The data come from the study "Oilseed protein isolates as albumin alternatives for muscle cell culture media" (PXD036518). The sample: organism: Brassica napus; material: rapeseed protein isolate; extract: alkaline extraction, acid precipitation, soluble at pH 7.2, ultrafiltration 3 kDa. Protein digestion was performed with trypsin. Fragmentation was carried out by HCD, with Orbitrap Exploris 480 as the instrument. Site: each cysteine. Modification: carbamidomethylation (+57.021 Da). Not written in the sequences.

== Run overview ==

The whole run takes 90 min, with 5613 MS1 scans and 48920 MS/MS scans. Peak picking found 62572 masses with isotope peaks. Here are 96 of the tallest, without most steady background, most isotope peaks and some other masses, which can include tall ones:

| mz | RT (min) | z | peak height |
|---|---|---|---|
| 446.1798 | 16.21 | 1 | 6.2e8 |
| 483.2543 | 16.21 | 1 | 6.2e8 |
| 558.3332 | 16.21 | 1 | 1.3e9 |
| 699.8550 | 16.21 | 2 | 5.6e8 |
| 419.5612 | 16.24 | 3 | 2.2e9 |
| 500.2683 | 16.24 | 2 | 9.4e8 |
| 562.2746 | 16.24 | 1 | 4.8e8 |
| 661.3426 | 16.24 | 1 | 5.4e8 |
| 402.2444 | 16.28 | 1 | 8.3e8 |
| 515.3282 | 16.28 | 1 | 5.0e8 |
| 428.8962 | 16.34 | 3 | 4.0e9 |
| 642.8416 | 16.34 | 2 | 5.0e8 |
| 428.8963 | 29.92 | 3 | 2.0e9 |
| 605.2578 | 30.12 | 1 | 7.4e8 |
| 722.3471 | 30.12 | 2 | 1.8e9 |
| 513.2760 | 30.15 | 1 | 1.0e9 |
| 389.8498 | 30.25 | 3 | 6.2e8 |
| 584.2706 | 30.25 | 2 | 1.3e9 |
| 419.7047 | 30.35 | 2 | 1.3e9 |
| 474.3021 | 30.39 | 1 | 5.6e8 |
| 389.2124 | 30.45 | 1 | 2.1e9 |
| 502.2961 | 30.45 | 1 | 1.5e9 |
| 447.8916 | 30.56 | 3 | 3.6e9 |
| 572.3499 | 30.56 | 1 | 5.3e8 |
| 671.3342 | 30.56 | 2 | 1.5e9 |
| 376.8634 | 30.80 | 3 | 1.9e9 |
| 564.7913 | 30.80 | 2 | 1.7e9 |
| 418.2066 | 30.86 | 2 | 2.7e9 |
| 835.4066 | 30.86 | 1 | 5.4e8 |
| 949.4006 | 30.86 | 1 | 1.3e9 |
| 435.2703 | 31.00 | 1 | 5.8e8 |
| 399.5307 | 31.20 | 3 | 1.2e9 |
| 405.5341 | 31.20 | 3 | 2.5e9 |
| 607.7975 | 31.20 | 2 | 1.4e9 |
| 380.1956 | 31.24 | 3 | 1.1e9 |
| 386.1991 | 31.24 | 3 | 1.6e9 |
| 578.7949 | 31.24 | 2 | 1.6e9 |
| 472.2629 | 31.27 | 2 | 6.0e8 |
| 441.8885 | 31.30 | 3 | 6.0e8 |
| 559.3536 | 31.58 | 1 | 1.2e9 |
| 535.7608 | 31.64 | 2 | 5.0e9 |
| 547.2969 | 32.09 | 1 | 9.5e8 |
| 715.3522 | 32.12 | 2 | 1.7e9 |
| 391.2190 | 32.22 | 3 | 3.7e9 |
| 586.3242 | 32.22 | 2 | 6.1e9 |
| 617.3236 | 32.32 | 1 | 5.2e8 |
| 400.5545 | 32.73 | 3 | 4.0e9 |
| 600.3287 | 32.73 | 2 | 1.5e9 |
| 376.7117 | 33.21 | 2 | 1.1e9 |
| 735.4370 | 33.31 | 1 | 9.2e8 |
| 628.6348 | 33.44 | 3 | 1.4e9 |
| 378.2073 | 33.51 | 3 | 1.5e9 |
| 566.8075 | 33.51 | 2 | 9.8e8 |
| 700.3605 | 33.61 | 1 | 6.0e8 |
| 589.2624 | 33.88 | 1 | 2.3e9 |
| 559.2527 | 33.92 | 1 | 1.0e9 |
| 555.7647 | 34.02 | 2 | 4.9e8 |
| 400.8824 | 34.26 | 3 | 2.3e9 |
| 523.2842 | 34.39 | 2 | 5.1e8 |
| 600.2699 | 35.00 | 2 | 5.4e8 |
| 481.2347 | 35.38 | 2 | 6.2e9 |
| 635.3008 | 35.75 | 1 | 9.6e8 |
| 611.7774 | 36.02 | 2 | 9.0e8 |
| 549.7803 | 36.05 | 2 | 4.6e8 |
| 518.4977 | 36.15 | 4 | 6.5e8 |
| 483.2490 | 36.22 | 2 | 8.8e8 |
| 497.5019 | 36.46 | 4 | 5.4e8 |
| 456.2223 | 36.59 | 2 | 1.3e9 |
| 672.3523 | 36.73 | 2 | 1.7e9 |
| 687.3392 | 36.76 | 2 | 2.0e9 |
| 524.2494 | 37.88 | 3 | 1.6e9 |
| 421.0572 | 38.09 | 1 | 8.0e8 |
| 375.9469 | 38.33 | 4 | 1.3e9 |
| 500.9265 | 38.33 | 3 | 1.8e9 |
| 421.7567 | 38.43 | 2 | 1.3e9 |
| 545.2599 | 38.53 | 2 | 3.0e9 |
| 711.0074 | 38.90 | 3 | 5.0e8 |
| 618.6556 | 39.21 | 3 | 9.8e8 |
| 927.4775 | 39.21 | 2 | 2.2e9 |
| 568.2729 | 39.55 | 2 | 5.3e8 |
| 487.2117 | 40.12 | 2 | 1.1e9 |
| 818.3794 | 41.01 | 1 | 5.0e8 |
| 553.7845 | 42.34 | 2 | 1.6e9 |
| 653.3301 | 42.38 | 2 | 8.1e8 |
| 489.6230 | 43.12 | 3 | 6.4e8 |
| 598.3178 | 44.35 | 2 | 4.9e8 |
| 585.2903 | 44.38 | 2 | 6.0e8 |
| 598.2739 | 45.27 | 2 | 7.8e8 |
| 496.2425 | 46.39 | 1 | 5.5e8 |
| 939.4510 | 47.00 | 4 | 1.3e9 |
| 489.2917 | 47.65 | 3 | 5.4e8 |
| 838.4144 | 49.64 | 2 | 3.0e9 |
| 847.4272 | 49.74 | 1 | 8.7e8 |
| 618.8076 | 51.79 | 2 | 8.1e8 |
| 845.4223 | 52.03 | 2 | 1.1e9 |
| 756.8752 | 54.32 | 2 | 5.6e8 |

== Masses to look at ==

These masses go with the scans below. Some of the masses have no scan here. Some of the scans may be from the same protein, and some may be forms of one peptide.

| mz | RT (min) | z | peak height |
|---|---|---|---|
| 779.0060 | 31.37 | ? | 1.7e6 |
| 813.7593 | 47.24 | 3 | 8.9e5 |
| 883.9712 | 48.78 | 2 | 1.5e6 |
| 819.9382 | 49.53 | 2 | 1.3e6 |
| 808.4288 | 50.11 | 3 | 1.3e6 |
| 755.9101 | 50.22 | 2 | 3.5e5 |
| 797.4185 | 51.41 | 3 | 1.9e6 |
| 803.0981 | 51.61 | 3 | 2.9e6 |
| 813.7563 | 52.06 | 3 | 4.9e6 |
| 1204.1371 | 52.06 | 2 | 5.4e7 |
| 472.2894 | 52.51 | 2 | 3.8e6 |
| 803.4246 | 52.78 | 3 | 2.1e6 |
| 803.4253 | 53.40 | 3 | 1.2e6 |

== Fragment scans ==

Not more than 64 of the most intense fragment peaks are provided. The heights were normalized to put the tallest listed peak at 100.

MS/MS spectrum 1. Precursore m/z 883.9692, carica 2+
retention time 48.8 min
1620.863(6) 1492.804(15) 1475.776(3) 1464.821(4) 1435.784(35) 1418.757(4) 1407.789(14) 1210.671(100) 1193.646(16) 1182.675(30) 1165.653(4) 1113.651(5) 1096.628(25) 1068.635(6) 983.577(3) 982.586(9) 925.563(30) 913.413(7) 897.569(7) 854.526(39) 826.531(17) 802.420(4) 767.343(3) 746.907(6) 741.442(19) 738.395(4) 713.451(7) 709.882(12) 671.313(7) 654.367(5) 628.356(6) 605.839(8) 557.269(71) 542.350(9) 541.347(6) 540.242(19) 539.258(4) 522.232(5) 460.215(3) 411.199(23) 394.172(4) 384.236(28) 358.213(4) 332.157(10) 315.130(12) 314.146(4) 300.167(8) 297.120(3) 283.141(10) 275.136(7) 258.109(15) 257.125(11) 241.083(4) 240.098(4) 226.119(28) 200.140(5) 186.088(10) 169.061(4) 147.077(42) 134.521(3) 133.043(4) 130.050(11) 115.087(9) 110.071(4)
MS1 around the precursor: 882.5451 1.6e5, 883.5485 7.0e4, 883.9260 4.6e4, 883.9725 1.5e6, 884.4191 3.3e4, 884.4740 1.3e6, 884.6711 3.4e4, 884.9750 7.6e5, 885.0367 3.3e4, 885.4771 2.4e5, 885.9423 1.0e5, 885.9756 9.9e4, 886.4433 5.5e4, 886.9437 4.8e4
Shortlist: {"NLRPFLLAGNNPQGQQ": 0.50, "NLRPFLIAGNNPQGQQ": 0.50}
Leucine and isoleucine cannot be told apart here.
Peak identities for the first candidate:
130.050: y1-NH3
147.077: y1
186.088: internal-QG
200.140: a2
226.119: internal-PQ
257.125: y2-H2O
258.109: y2-NH3
275.136: y2
283.141: internal-PQG
314.146: y3-H2O
315.130: y3-NH3
332.157: y3
358.213: internal-PFL
384.236: b3
411.199: internal-PQGQ
460.215: y4
540.242: y5-NH3
557.269: y5
605.839: b11(2+)
628.356: b5
654.367: b12(2+)
671.313: y6
709.882: b13-NH3(2+)
713.451: a6
738.395: b14-NH3(2+)
741.442: b6
746.907: b14(2+)
802.420: b15-NH3(2+)
826.531: a7
854.526: b7
897.569: a8
913.413: y9
925.563: b8
982.586: b9
1068.635: a10
1096.628: b10
1182.675: a11
1193.646: b11-NH3
1210.671: b11
1407.789: a13
1418.757: b13-NH3
1435.784: b13
1475.776: b14-NH3
1492.804: b14
1620.863: b15

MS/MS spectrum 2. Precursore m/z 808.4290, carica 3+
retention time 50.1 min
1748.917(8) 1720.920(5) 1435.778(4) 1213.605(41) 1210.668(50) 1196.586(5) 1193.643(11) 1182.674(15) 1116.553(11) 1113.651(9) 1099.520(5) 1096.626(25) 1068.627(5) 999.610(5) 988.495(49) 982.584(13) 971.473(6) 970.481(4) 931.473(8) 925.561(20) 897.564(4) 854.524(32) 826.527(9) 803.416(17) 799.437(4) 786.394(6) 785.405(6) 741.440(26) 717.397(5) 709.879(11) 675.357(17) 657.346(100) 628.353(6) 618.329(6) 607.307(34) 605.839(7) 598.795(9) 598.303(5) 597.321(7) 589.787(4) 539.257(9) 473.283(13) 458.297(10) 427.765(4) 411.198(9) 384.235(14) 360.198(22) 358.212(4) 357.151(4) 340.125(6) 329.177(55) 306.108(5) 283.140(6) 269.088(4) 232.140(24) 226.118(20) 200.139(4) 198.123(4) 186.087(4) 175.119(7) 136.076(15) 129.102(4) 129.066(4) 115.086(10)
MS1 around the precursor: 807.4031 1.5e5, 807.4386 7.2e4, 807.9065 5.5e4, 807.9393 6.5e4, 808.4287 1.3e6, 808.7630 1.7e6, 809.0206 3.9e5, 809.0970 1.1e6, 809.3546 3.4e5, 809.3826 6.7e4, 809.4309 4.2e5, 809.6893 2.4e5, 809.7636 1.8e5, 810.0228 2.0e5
Shortlist: {"NLRPFLLAGNNPQGQQW[Oxidation]LQGR": 0.45, "NLRPFLIAGNNPQGQQW[Oxidation]LQGR": 0.45}
Leucine and isoleucine cannot be told apart here.
Peak identities for the first candidate:
129.066: internal-AG
175.119: y1
186.087: internal-QG
198.123: internal-PQ-CO
200.139: a2
226.118: internal-PQ
232.140: y2
283.140: internal-PQG
357.151: internal-AGNN
358.212: internal-PFL
360.198: y3
384.235: b3
411.198: internal-PQGQ
427.765: b7(2+)
473.283: y4
539.257: internal-PQGQQ
597.321: b11-NH3(2+)
598.795: y10-NH3(2+)
605.839: b11(2+)
607.307: y10(2+)
628.353: b5
675.357: y5
709.879: b13-NH3(2+)
741.440: b6
786.394: y6-NH3
803.416: y6
826.527: a7
854.524: b7
897.564: a8
925.561: b8
931.473: y7
971.473: y8-NH3
982.584: b9
988.495: y8
1068.627: a10
1096.626: b10
1099.520: y9-NH3
1116.553: y9
1182.674: a11
1193.643: b11-NH3
1196.586: y10-NH3
1210.668: b11
1213.605: y10
1435.778: b13
1720.920: a16
1748.917: b16

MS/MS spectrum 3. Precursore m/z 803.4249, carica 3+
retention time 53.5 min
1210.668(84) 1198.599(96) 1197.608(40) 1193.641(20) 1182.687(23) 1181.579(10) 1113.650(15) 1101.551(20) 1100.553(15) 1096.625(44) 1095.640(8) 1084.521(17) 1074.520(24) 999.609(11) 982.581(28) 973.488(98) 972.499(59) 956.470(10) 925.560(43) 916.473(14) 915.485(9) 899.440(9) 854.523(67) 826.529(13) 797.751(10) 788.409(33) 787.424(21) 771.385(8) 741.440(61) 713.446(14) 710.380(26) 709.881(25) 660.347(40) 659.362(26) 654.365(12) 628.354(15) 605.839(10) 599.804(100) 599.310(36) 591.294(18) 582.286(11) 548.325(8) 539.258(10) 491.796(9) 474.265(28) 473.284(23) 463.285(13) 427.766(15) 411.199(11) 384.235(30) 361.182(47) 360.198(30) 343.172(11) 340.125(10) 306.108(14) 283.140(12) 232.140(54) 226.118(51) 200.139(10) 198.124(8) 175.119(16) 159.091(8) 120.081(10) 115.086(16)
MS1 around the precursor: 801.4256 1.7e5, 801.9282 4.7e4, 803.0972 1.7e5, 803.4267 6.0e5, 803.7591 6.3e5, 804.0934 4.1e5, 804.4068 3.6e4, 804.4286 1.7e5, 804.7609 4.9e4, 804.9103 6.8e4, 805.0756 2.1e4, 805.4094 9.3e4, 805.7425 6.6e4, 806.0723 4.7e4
Shortlist: {"NLRPFLLAGNNPQGQQWLQ[Deamidated]GR": 0.65, "NLRPFLLAGNNPQGQQ[Deamidated]WLQGR": 0.10, "NLRPFLIAGNNPQGQQ[Deamidated]WLQGR": 0.10, "NLRPFLLAGNNPQGQ[Deamidated]QWLQGR": 0.05}
Peak identities for the first candidate:
120.081: imm F
159.091: imm W
175.119: y1
198.124: internal-PQ-CO
200.139: a2
226.118: internal-PQ
232.140: y2
283.140: internal-PQG
343.172: y3-H2O
361.182: y3
384.235: b3
411.199: internal-PQGQ
427.766: b7(2+)
463.285: b8(2+)
474.265: y4
491.796: b9(2+)
539.258: internal-PQGQQ
591.294: y10-NH3(2+)
599.804: y10(2+)
605.839: b11(2+)
628.354: b5
654.365: b12(2+)
660.347: y5
709.881: b13-NH3(2+)
710.380: b13-NH3(2+) iso1
713.446: a6
741.440: b6
771.385: y6-NH3
788.409: y6
797.751: parent-NH3(3+)
826.529: a7
854.523: b7
899.440: y7-NH3
916.473: y7
925.560: b8
973.488: y8
982.581: b9
1084.521: y9-NH3
1096.625: b10
1101.551: y9
1181.579: y10-NH3
1193.641: b11-NH3
1198.599: y10
1210.668: b11

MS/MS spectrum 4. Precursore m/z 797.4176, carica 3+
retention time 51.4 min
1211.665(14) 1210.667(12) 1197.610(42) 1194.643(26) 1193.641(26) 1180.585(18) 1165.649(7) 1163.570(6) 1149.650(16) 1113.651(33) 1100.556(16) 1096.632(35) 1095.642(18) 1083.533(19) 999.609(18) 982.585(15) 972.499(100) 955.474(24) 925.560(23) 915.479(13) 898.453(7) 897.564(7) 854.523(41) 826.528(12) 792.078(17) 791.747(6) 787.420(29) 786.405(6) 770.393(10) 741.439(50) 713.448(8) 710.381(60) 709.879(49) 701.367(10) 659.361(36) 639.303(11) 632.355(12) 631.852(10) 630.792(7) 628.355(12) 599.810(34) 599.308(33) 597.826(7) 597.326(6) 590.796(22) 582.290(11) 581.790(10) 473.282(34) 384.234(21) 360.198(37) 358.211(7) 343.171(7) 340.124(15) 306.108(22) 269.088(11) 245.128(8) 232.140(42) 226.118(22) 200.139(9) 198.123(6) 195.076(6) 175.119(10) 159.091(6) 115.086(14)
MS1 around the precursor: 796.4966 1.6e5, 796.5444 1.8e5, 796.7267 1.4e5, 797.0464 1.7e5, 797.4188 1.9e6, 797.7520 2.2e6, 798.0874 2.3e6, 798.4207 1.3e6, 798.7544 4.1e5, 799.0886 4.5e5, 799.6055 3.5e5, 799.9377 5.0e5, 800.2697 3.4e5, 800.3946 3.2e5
Shortlist: {"NLRPFLLAGNN[Ammonia-loss]PQGQQWLQGR": 0.45, "NLRPFLIAGNN[Ammonia-loss]PQGQQWLQGR": 0.45}
Leucine and isoleucine cannot be told apart here.
Peak identities for the first candidate:
159.091: imm W
175.119: y1
195.076: internal-N[Ammonia-loss]P
198.123: internal-PQ-CO
200.139: a2
226.118: internal-PQ
232.140: y2
245.128: internal-PF
269.088: internal-GNN[Ammonia-loss]
340.124: internal-AGNN[Ammonia-loss]
343.171: y3-NH3
358.211: internal-PFL
360.198: y3
384.234: b3
473.282: y4
590.796: y10-NH3(2+)
597.326: b11(2+)
597.826: b11(2+) iso1
599.308: y10(2+)
599.810: y10(2+) iso1
628.355: b5
639.303: y11-NH3(2+)
659.361: y5
701.367: b13-NH3(2+)
709.879: b13(2+)
710.381: b13(2+) iso1
713.448: a6
741.439: b6
770.393: y6-NH3
787.420: y6
791.747: parent-NH3(3+)
826.528: a7
854.523: b7
897.564: a8
898.453: y7-NH3
915.479: y7
925.560: b8
972.499: y8
982.585: b9
1083.533: y9-NH3
1096.632: b10
1100.556: y9
1165.649: a11
1180.585: y10-NH3
1193.641: b11
1194.643: b11 iso1
1197.610: y10

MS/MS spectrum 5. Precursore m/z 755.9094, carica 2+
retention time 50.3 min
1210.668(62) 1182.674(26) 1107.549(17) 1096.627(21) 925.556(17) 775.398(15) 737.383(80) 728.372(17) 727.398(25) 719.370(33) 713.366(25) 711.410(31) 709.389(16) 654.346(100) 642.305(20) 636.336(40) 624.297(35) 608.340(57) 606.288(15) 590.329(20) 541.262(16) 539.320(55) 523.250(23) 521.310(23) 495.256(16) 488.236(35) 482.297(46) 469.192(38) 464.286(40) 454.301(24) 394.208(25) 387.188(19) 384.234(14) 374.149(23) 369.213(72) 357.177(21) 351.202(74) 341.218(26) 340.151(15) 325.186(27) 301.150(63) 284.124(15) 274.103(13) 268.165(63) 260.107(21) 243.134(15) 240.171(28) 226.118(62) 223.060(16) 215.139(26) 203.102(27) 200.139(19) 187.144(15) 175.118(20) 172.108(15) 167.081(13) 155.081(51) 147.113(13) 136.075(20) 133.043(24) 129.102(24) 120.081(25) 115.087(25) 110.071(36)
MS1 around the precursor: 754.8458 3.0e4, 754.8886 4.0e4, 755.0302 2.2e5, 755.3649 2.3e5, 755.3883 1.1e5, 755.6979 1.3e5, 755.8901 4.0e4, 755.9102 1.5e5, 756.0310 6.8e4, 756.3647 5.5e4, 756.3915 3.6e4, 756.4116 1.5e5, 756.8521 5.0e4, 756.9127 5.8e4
Shortlist: {"NLRPFLLAGNNPQG": 0.30, "NLRPFLIAGNNPQG": 0.30}
Leucine and isoleucine cannot be told apart here.
Peak identities for the first candidate:
120.081: imm F
200.139: a2
284.124: y3-NH3
301.150: y3
384.234: b3
709.389: b13-H2O(2+)
925.556: b8
1096.627: b10
1182.674: a11
1210.668: b11

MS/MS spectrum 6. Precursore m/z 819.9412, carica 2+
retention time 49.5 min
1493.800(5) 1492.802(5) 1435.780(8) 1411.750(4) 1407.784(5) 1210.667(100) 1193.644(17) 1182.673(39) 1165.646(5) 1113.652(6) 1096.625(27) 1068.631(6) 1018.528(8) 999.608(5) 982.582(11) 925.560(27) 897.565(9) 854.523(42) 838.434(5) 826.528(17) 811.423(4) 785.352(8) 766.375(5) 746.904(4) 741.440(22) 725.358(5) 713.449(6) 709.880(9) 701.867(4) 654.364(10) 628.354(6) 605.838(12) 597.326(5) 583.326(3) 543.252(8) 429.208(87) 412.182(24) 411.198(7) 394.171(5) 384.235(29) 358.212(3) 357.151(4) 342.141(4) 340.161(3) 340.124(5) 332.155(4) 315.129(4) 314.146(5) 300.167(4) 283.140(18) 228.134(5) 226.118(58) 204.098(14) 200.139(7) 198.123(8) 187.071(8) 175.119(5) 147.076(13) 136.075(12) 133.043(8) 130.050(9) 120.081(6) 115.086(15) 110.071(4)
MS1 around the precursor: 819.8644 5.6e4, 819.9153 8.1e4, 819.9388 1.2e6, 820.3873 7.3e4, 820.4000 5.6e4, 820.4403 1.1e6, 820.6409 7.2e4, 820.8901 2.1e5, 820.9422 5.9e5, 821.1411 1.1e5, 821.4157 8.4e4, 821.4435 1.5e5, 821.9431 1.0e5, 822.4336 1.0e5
Shortlist: {"NLRPFLLAGNNPQGQ": 0.50, "NLRPFLIAGNNPQGQ": 0.50}
Leucine and isoleucine cannot be told apart here.
Peak identities for the first candidate:
120.081: imm F
130.050: y1-NH3
147.076: y1
187.071: y2-NH3
198.123: internal-PQ-CO
200.139: a2
204.098: y2
226.118: internal-PQ
228.134: b2
283.140: internal-PQG
314.146: y3-H2O
315.129: y3-NH3
332.155: y3
340.161: internal-NPQ
357.151: internal-AGNN
358.212: internal-PFL
384.235: b3
411.198: y4-H2O
412.182: y4-NH3
429.208: y4
543.252: y5
597.326: b11-NH3(2+)
605.838: b11(2+)
628.354: b5
654.364: b12(2+)
709.880: b13-NH3(2+)
713.449: a6
741.440: b6
746.904: b14(2+)
785.352: y8
811.423: parent-NH3(2+)
826.528: a7
854.523: b7
897.565: a8
925.560: b8
982.582: b9
1068.631: a10
1096.625: b10
1182.673: a11
1193.644: b11-NH3
1210.667: b11
1407.784: a13
1411.750: y13
1435.780: b13
1492.802: b14
1493.800: b14 iso1

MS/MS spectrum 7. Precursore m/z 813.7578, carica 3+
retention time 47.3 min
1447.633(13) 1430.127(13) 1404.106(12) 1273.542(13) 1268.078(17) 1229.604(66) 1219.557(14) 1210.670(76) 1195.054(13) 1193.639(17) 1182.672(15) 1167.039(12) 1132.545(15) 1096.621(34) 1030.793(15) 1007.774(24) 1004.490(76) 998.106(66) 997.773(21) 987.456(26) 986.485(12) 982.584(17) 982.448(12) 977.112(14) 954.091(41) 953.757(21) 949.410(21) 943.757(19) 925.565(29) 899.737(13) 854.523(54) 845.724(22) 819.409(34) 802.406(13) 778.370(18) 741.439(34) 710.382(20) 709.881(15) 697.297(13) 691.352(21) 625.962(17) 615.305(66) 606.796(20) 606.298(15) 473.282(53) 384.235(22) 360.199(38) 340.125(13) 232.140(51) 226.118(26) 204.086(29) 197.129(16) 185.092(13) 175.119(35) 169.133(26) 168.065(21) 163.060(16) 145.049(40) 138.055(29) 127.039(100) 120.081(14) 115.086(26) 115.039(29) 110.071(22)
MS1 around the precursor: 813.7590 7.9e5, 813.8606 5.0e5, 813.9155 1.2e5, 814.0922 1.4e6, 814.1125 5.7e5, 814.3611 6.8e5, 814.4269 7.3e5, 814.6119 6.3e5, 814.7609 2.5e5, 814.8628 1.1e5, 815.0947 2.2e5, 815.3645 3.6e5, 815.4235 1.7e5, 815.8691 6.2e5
Shortlist: {"NLRPFLLAGNNPQGQQW[Dioxidation]LQGR": 0.45, "NLRPFLIAGNNPQGQQW[Dioxidation]LQGR": 0.45}
Leucine and isoleucine cannot be told apart here.
Peak identities for the first candidate:
120.081: imm F
175.119: y1
226.118: internal-PQ
232.140: y2
360.199: y3
384.235: b3
473.282: y4
606.796: y10-NH3(2+)
615.305: y10(2+)
691.352: y5
709.881: b13-NH3(2+)
710.382: b13-NH3(2+) iso1
741.439: b6
819.409: y6
854.523: b7
925.565: b8
982.584: b9
987.456: y8-NH3
1004.490: y8
1096.621: b10
1132.545: y9
1182.672: a11
1193.639: b11-NH3
1210.670: b11
1229.604: y10

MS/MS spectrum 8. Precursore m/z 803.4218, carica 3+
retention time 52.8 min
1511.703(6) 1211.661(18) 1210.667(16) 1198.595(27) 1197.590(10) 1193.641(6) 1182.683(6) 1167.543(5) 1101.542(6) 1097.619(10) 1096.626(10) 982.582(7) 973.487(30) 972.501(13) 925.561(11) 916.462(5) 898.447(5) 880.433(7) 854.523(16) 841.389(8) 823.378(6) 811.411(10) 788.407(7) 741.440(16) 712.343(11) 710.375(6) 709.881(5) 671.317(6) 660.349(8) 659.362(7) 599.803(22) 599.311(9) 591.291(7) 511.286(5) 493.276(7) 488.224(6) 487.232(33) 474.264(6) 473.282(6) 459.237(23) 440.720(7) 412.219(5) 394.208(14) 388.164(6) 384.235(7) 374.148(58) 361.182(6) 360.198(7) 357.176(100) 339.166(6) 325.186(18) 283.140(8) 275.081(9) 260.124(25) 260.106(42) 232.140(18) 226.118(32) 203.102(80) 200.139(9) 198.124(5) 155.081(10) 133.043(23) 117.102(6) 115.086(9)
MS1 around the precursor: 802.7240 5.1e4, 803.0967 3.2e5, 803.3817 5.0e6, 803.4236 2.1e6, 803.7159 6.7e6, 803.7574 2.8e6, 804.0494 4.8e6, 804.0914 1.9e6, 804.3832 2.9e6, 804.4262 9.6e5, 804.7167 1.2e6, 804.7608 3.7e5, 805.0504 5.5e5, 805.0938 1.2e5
Shortlist: {"NLRPFLLAGNNPQGQQ[Deamidated]WLQGR": 0.60, "NLRPFLLAGNNPQGQQWLQ[Deamidated]GR": 0.30}
The site of the modification is ambiguous.
Peak identities for the first candidate:
200.139: a2
232.140: y2
283.140: internal-PQG
360.198: y3
384.235: b3
473.282: y4
591.291: y10-NH3(2+)
599.803: y10(2+)
659.362: y5
709.881: b13-NH3(2+)
741.440: b6
788.407: y6
854.523: b7
916.462: y7
925.561: b8
973.487: y8
982.582: b9
1096.626: b10
1101.542: y9
1193.641: b11-NH3
1198.595: y10
1210.667: b11
1211.661: b11 iso1

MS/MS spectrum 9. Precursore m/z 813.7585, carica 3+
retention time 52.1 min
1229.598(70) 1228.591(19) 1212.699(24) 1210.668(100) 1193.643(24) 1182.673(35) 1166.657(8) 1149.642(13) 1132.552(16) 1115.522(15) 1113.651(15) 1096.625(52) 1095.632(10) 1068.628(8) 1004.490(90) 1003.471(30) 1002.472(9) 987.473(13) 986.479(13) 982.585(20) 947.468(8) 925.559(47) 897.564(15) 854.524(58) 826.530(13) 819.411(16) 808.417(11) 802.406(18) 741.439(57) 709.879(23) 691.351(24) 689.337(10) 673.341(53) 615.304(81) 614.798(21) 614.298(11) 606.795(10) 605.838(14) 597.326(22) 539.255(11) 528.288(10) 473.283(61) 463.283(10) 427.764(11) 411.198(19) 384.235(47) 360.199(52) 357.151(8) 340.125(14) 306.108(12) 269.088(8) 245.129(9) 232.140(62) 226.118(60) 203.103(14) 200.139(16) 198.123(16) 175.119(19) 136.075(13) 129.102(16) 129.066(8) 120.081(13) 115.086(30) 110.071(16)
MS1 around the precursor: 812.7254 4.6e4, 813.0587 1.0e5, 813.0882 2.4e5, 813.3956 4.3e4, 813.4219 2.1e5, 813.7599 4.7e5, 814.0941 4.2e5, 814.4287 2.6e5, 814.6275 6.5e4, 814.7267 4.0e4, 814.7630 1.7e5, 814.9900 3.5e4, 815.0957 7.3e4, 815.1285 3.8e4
Shortlist: {"NLRPFLLAGNNPQGQQW[Dioxidation]LQGR": 0.45, "NLRPFLIAGNNPQGQQW[Dioxidation]LQGR": 0.45}
Leucine and isoleucine cannot be told apart here.
Peak identities for the first candidate:
120.081: imm F
129.066: internal-AG
175.119: y1
198.123: internal-PQ-CO
200.139: a2
226.118: internal-PQ
232.140: y2
245.129: internal-PF
357.151: internal-AGNN
360.199: y3
384.235: b3
411.198: internal-PQGQ
427.764: b7(2+)
463.283: b8(2+)
473.283: y4
539.255: internal-PQGQQ
597.326: b11-NH3(2+)
605.838: b11(2+)
606.795: y10-NH3(2+)
615.304: y10(2+)
691.351: y5
709.879: b13-NH3(2+)
741.439: b6
819.411: y6
826.530: a7
854.524: b7
897.564: a8
925.559: b8
947.468: y7
982.585: b9
1004.490: y8
1068.628: a10
1096.625: b10
1115.522: y9-NH3
1132.552: y9
1182.673: a11
1193.643: b11-NH3
1210.668: b11
1229.598: y10

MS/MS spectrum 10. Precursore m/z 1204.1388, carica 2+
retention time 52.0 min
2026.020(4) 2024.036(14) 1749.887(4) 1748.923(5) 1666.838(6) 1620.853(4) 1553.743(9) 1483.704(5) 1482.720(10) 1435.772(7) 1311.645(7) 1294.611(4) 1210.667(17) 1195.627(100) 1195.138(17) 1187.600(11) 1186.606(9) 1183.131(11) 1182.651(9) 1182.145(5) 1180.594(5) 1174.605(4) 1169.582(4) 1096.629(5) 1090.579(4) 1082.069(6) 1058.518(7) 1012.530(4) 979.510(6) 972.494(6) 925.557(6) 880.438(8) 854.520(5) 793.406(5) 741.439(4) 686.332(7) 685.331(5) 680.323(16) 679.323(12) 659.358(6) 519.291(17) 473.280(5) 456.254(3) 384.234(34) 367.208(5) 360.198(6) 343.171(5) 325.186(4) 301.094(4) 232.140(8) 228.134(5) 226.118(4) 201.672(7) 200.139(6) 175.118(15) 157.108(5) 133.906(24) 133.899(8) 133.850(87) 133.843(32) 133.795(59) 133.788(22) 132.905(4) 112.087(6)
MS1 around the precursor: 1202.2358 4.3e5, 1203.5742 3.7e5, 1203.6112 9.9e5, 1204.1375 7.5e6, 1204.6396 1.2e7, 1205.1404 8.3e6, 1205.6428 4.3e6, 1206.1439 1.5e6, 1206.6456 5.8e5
Shortlist: {"NLRPFLLAGNNPQGQQWLQGR": 0.50, "NLRPFLIAGNNPQGQQWLQGR": 0.50}
Leucine and isoleucine cannot be told apart here.
Peak identities for the first candidate:
112.087: imm R-NH3
157.108: y1-H2O
175.118: y1
200.139: a2
226.118: internal-PQ
228.134: b2
232.140: y2
343.171: y3-NH3
360.198: y3
367.208: b3-NH3
384.234: b3
456.254: y4-NH3
473.280: y4
659.358: y5
741.439: b6
854.520: b7
925.557: b8
972.494: y8
1012.530: y18(2+)
1082.069: y19-NH3(2+)
1090.579: y19(2+)
1096.629: b10
1180.594: y10-NH3
1195.138: parent-H2O(2+)
1195.627: parent-NH3(2+)
1210.667: b11
1294.611: y11-NH3
1311.645: y11
1435.772: b13
1482.720: y13
1553.743: y14
1620.853: b15
1666.838: y15
1748.923: b16
2024.036: y18

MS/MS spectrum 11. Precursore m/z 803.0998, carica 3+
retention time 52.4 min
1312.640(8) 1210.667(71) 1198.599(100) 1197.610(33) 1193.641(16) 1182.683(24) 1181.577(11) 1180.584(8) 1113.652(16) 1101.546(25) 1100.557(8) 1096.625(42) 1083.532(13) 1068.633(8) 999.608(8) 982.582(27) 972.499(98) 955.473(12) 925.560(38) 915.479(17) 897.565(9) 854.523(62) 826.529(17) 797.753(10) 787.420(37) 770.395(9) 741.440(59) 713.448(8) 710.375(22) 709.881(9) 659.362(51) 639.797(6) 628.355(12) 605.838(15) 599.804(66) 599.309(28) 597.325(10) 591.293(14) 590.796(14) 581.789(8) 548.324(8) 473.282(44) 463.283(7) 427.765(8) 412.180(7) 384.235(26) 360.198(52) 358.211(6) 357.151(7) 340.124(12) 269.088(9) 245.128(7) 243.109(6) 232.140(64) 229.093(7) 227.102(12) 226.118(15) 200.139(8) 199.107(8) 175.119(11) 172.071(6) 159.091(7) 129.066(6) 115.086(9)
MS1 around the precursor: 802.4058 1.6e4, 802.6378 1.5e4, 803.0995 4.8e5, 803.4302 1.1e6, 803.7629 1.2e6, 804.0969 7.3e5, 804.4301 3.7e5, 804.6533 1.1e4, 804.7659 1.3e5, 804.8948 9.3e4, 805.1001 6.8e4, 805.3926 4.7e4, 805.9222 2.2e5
Shortlist: {"NLRPFLLAGNNPQGQQWLQGR": 0.50, "NLRPFLIAGNNPQGQQWLQGR": 0.50}
Leucine and isoleucine cannot be told apart here.
Peak identities for the first candidate:
129.066: internal-AG
159.091: imm W
172.071: internal-GN
175.119: y1
200.139: a2
226.118: internal-PQ
229.093: internal-NN
232.140: y2
243.109: internal-AGN
245.128: internal-PF
357.151: internal-AGNN
358.211: internal-PFL
360.198: y3
384.235: b3
427.765: b7(2+)
463.283: b8(2+)
473.282: y4
590.796: y10-NH3(2+)
591.293: y10-NH3(2+) iso1
597.325: b11-NH3(2+)
599.309: y10(2+)
605.838: b11(2+)
628.355: b5
659.362: y5
709.881: b13-NH3(2+)
713.448: a6
741.440: b6
770.395: y6-NH3
787.420: y6
826.529: a7
854.523: b7
897.565: a8
915.479: y7
925.560: b8
955.473: y8-NH3
972.499: y8
982.582: b9
1068.633: a10
1083.532: y9-NH3
1096.625: b10
1100.557: y9
1180.584: y10-NH3
1181.577: y10-NH3 iso1
1193.641: b11-NH3
1197.610: y10
1210.667: b11

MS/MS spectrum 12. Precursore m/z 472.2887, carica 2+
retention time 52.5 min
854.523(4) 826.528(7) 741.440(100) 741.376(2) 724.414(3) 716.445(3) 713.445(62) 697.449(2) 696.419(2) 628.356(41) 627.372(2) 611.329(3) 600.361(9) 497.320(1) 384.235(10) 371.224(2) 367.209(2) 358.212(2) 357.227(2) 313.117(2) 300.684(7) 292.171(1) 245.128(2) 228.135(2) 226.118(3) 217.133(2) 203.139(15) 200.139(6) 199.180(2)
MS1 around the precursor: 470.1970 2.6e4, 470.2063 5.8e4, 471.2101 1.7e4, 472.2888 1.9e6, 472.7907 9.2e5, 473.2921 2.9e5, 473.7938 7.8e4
Shortlist: {"NLRPFLLA": 0.50, "NLRPFLIA": 0.50}
Leucine and isoleucine cannot be told apart here.
Peak identities for the first candidate:
200.139: a2
203.139: y2
217.133: internal-PF-CO
228.135: b2
245.128: internal-PF
358.212: internal-PFL
367.209: b3-NH3
371.224: b6(2+)
384.235: b3
600.361: a5
611.329: b5-NH3
628.356: b5
713.445: a6
716.445: y6
724.414: b6-NH3
741.440: b6
826.528: a7
854.523: b7

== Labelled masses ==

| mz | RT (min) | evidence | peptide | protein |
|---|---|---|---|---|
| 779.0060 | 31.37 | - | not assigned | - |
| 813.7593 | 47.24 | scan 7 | NLRPFLLAGNNPQGQQW[Dioxidation]LQGR (I or L uncertain) | CRU4 |
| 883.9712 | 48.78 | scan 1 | NLRPFLLAGNNPQGQQ (I or L uncertain) | CRU4 |
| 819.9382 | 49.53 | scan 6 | NLRPFLLAGNNPQGQ (I or L uncertain) | CRU4 |
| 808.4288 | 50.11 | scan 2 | NLRPFLLAGNNPQGQQW[Oxidation]LQGR (I or L uncertain) | CRU4 |
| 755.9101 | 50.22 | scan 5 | NLRPFLLAGNNPQG (only a guess) | CRU4, if the peptide is right |
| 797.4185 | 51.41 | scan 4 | NLRPFLLAGNN[Ammonia-loss]PQGQQWLQGR (I or L uncertain) | CRU4 |
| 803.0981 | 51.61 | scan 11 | NLRPFLLAGNNPQGQQWLQGR (I or L uncertain) | CRU4 |
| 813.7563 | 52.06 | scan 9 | NLRPFLLAGNNPQGQQW[Dioxidation]LQGR (I or L uncertain) | CRU4 |
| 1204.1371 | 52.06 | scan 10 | NLRPFLLAGNNPQGQQWLQGR (I or L uncertain) | CRU4 |
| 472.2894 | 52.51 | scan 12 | NLRPFLLA (I or L uncertain) | CRU4 |
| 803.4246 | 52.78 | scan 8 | NLRPFLLAGNNPQGQQ[Deamidated]WLQGR (site uncertain) | CRU4 |
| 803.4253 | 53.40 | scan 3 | NLRPFLLAGNNPQGQQWLQ[Deamidated]GR (site uncertain) | CRU4 |

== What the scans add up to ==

- Scans 1, 2, 3, 4, 6, 7, 8, 9, 10, 11 and 12: 4 peptides of Cruciferin CRU4 (CRU4, P33522). These scans cover residues 187-207 of its 465 residues. Scan 5 may belong here too.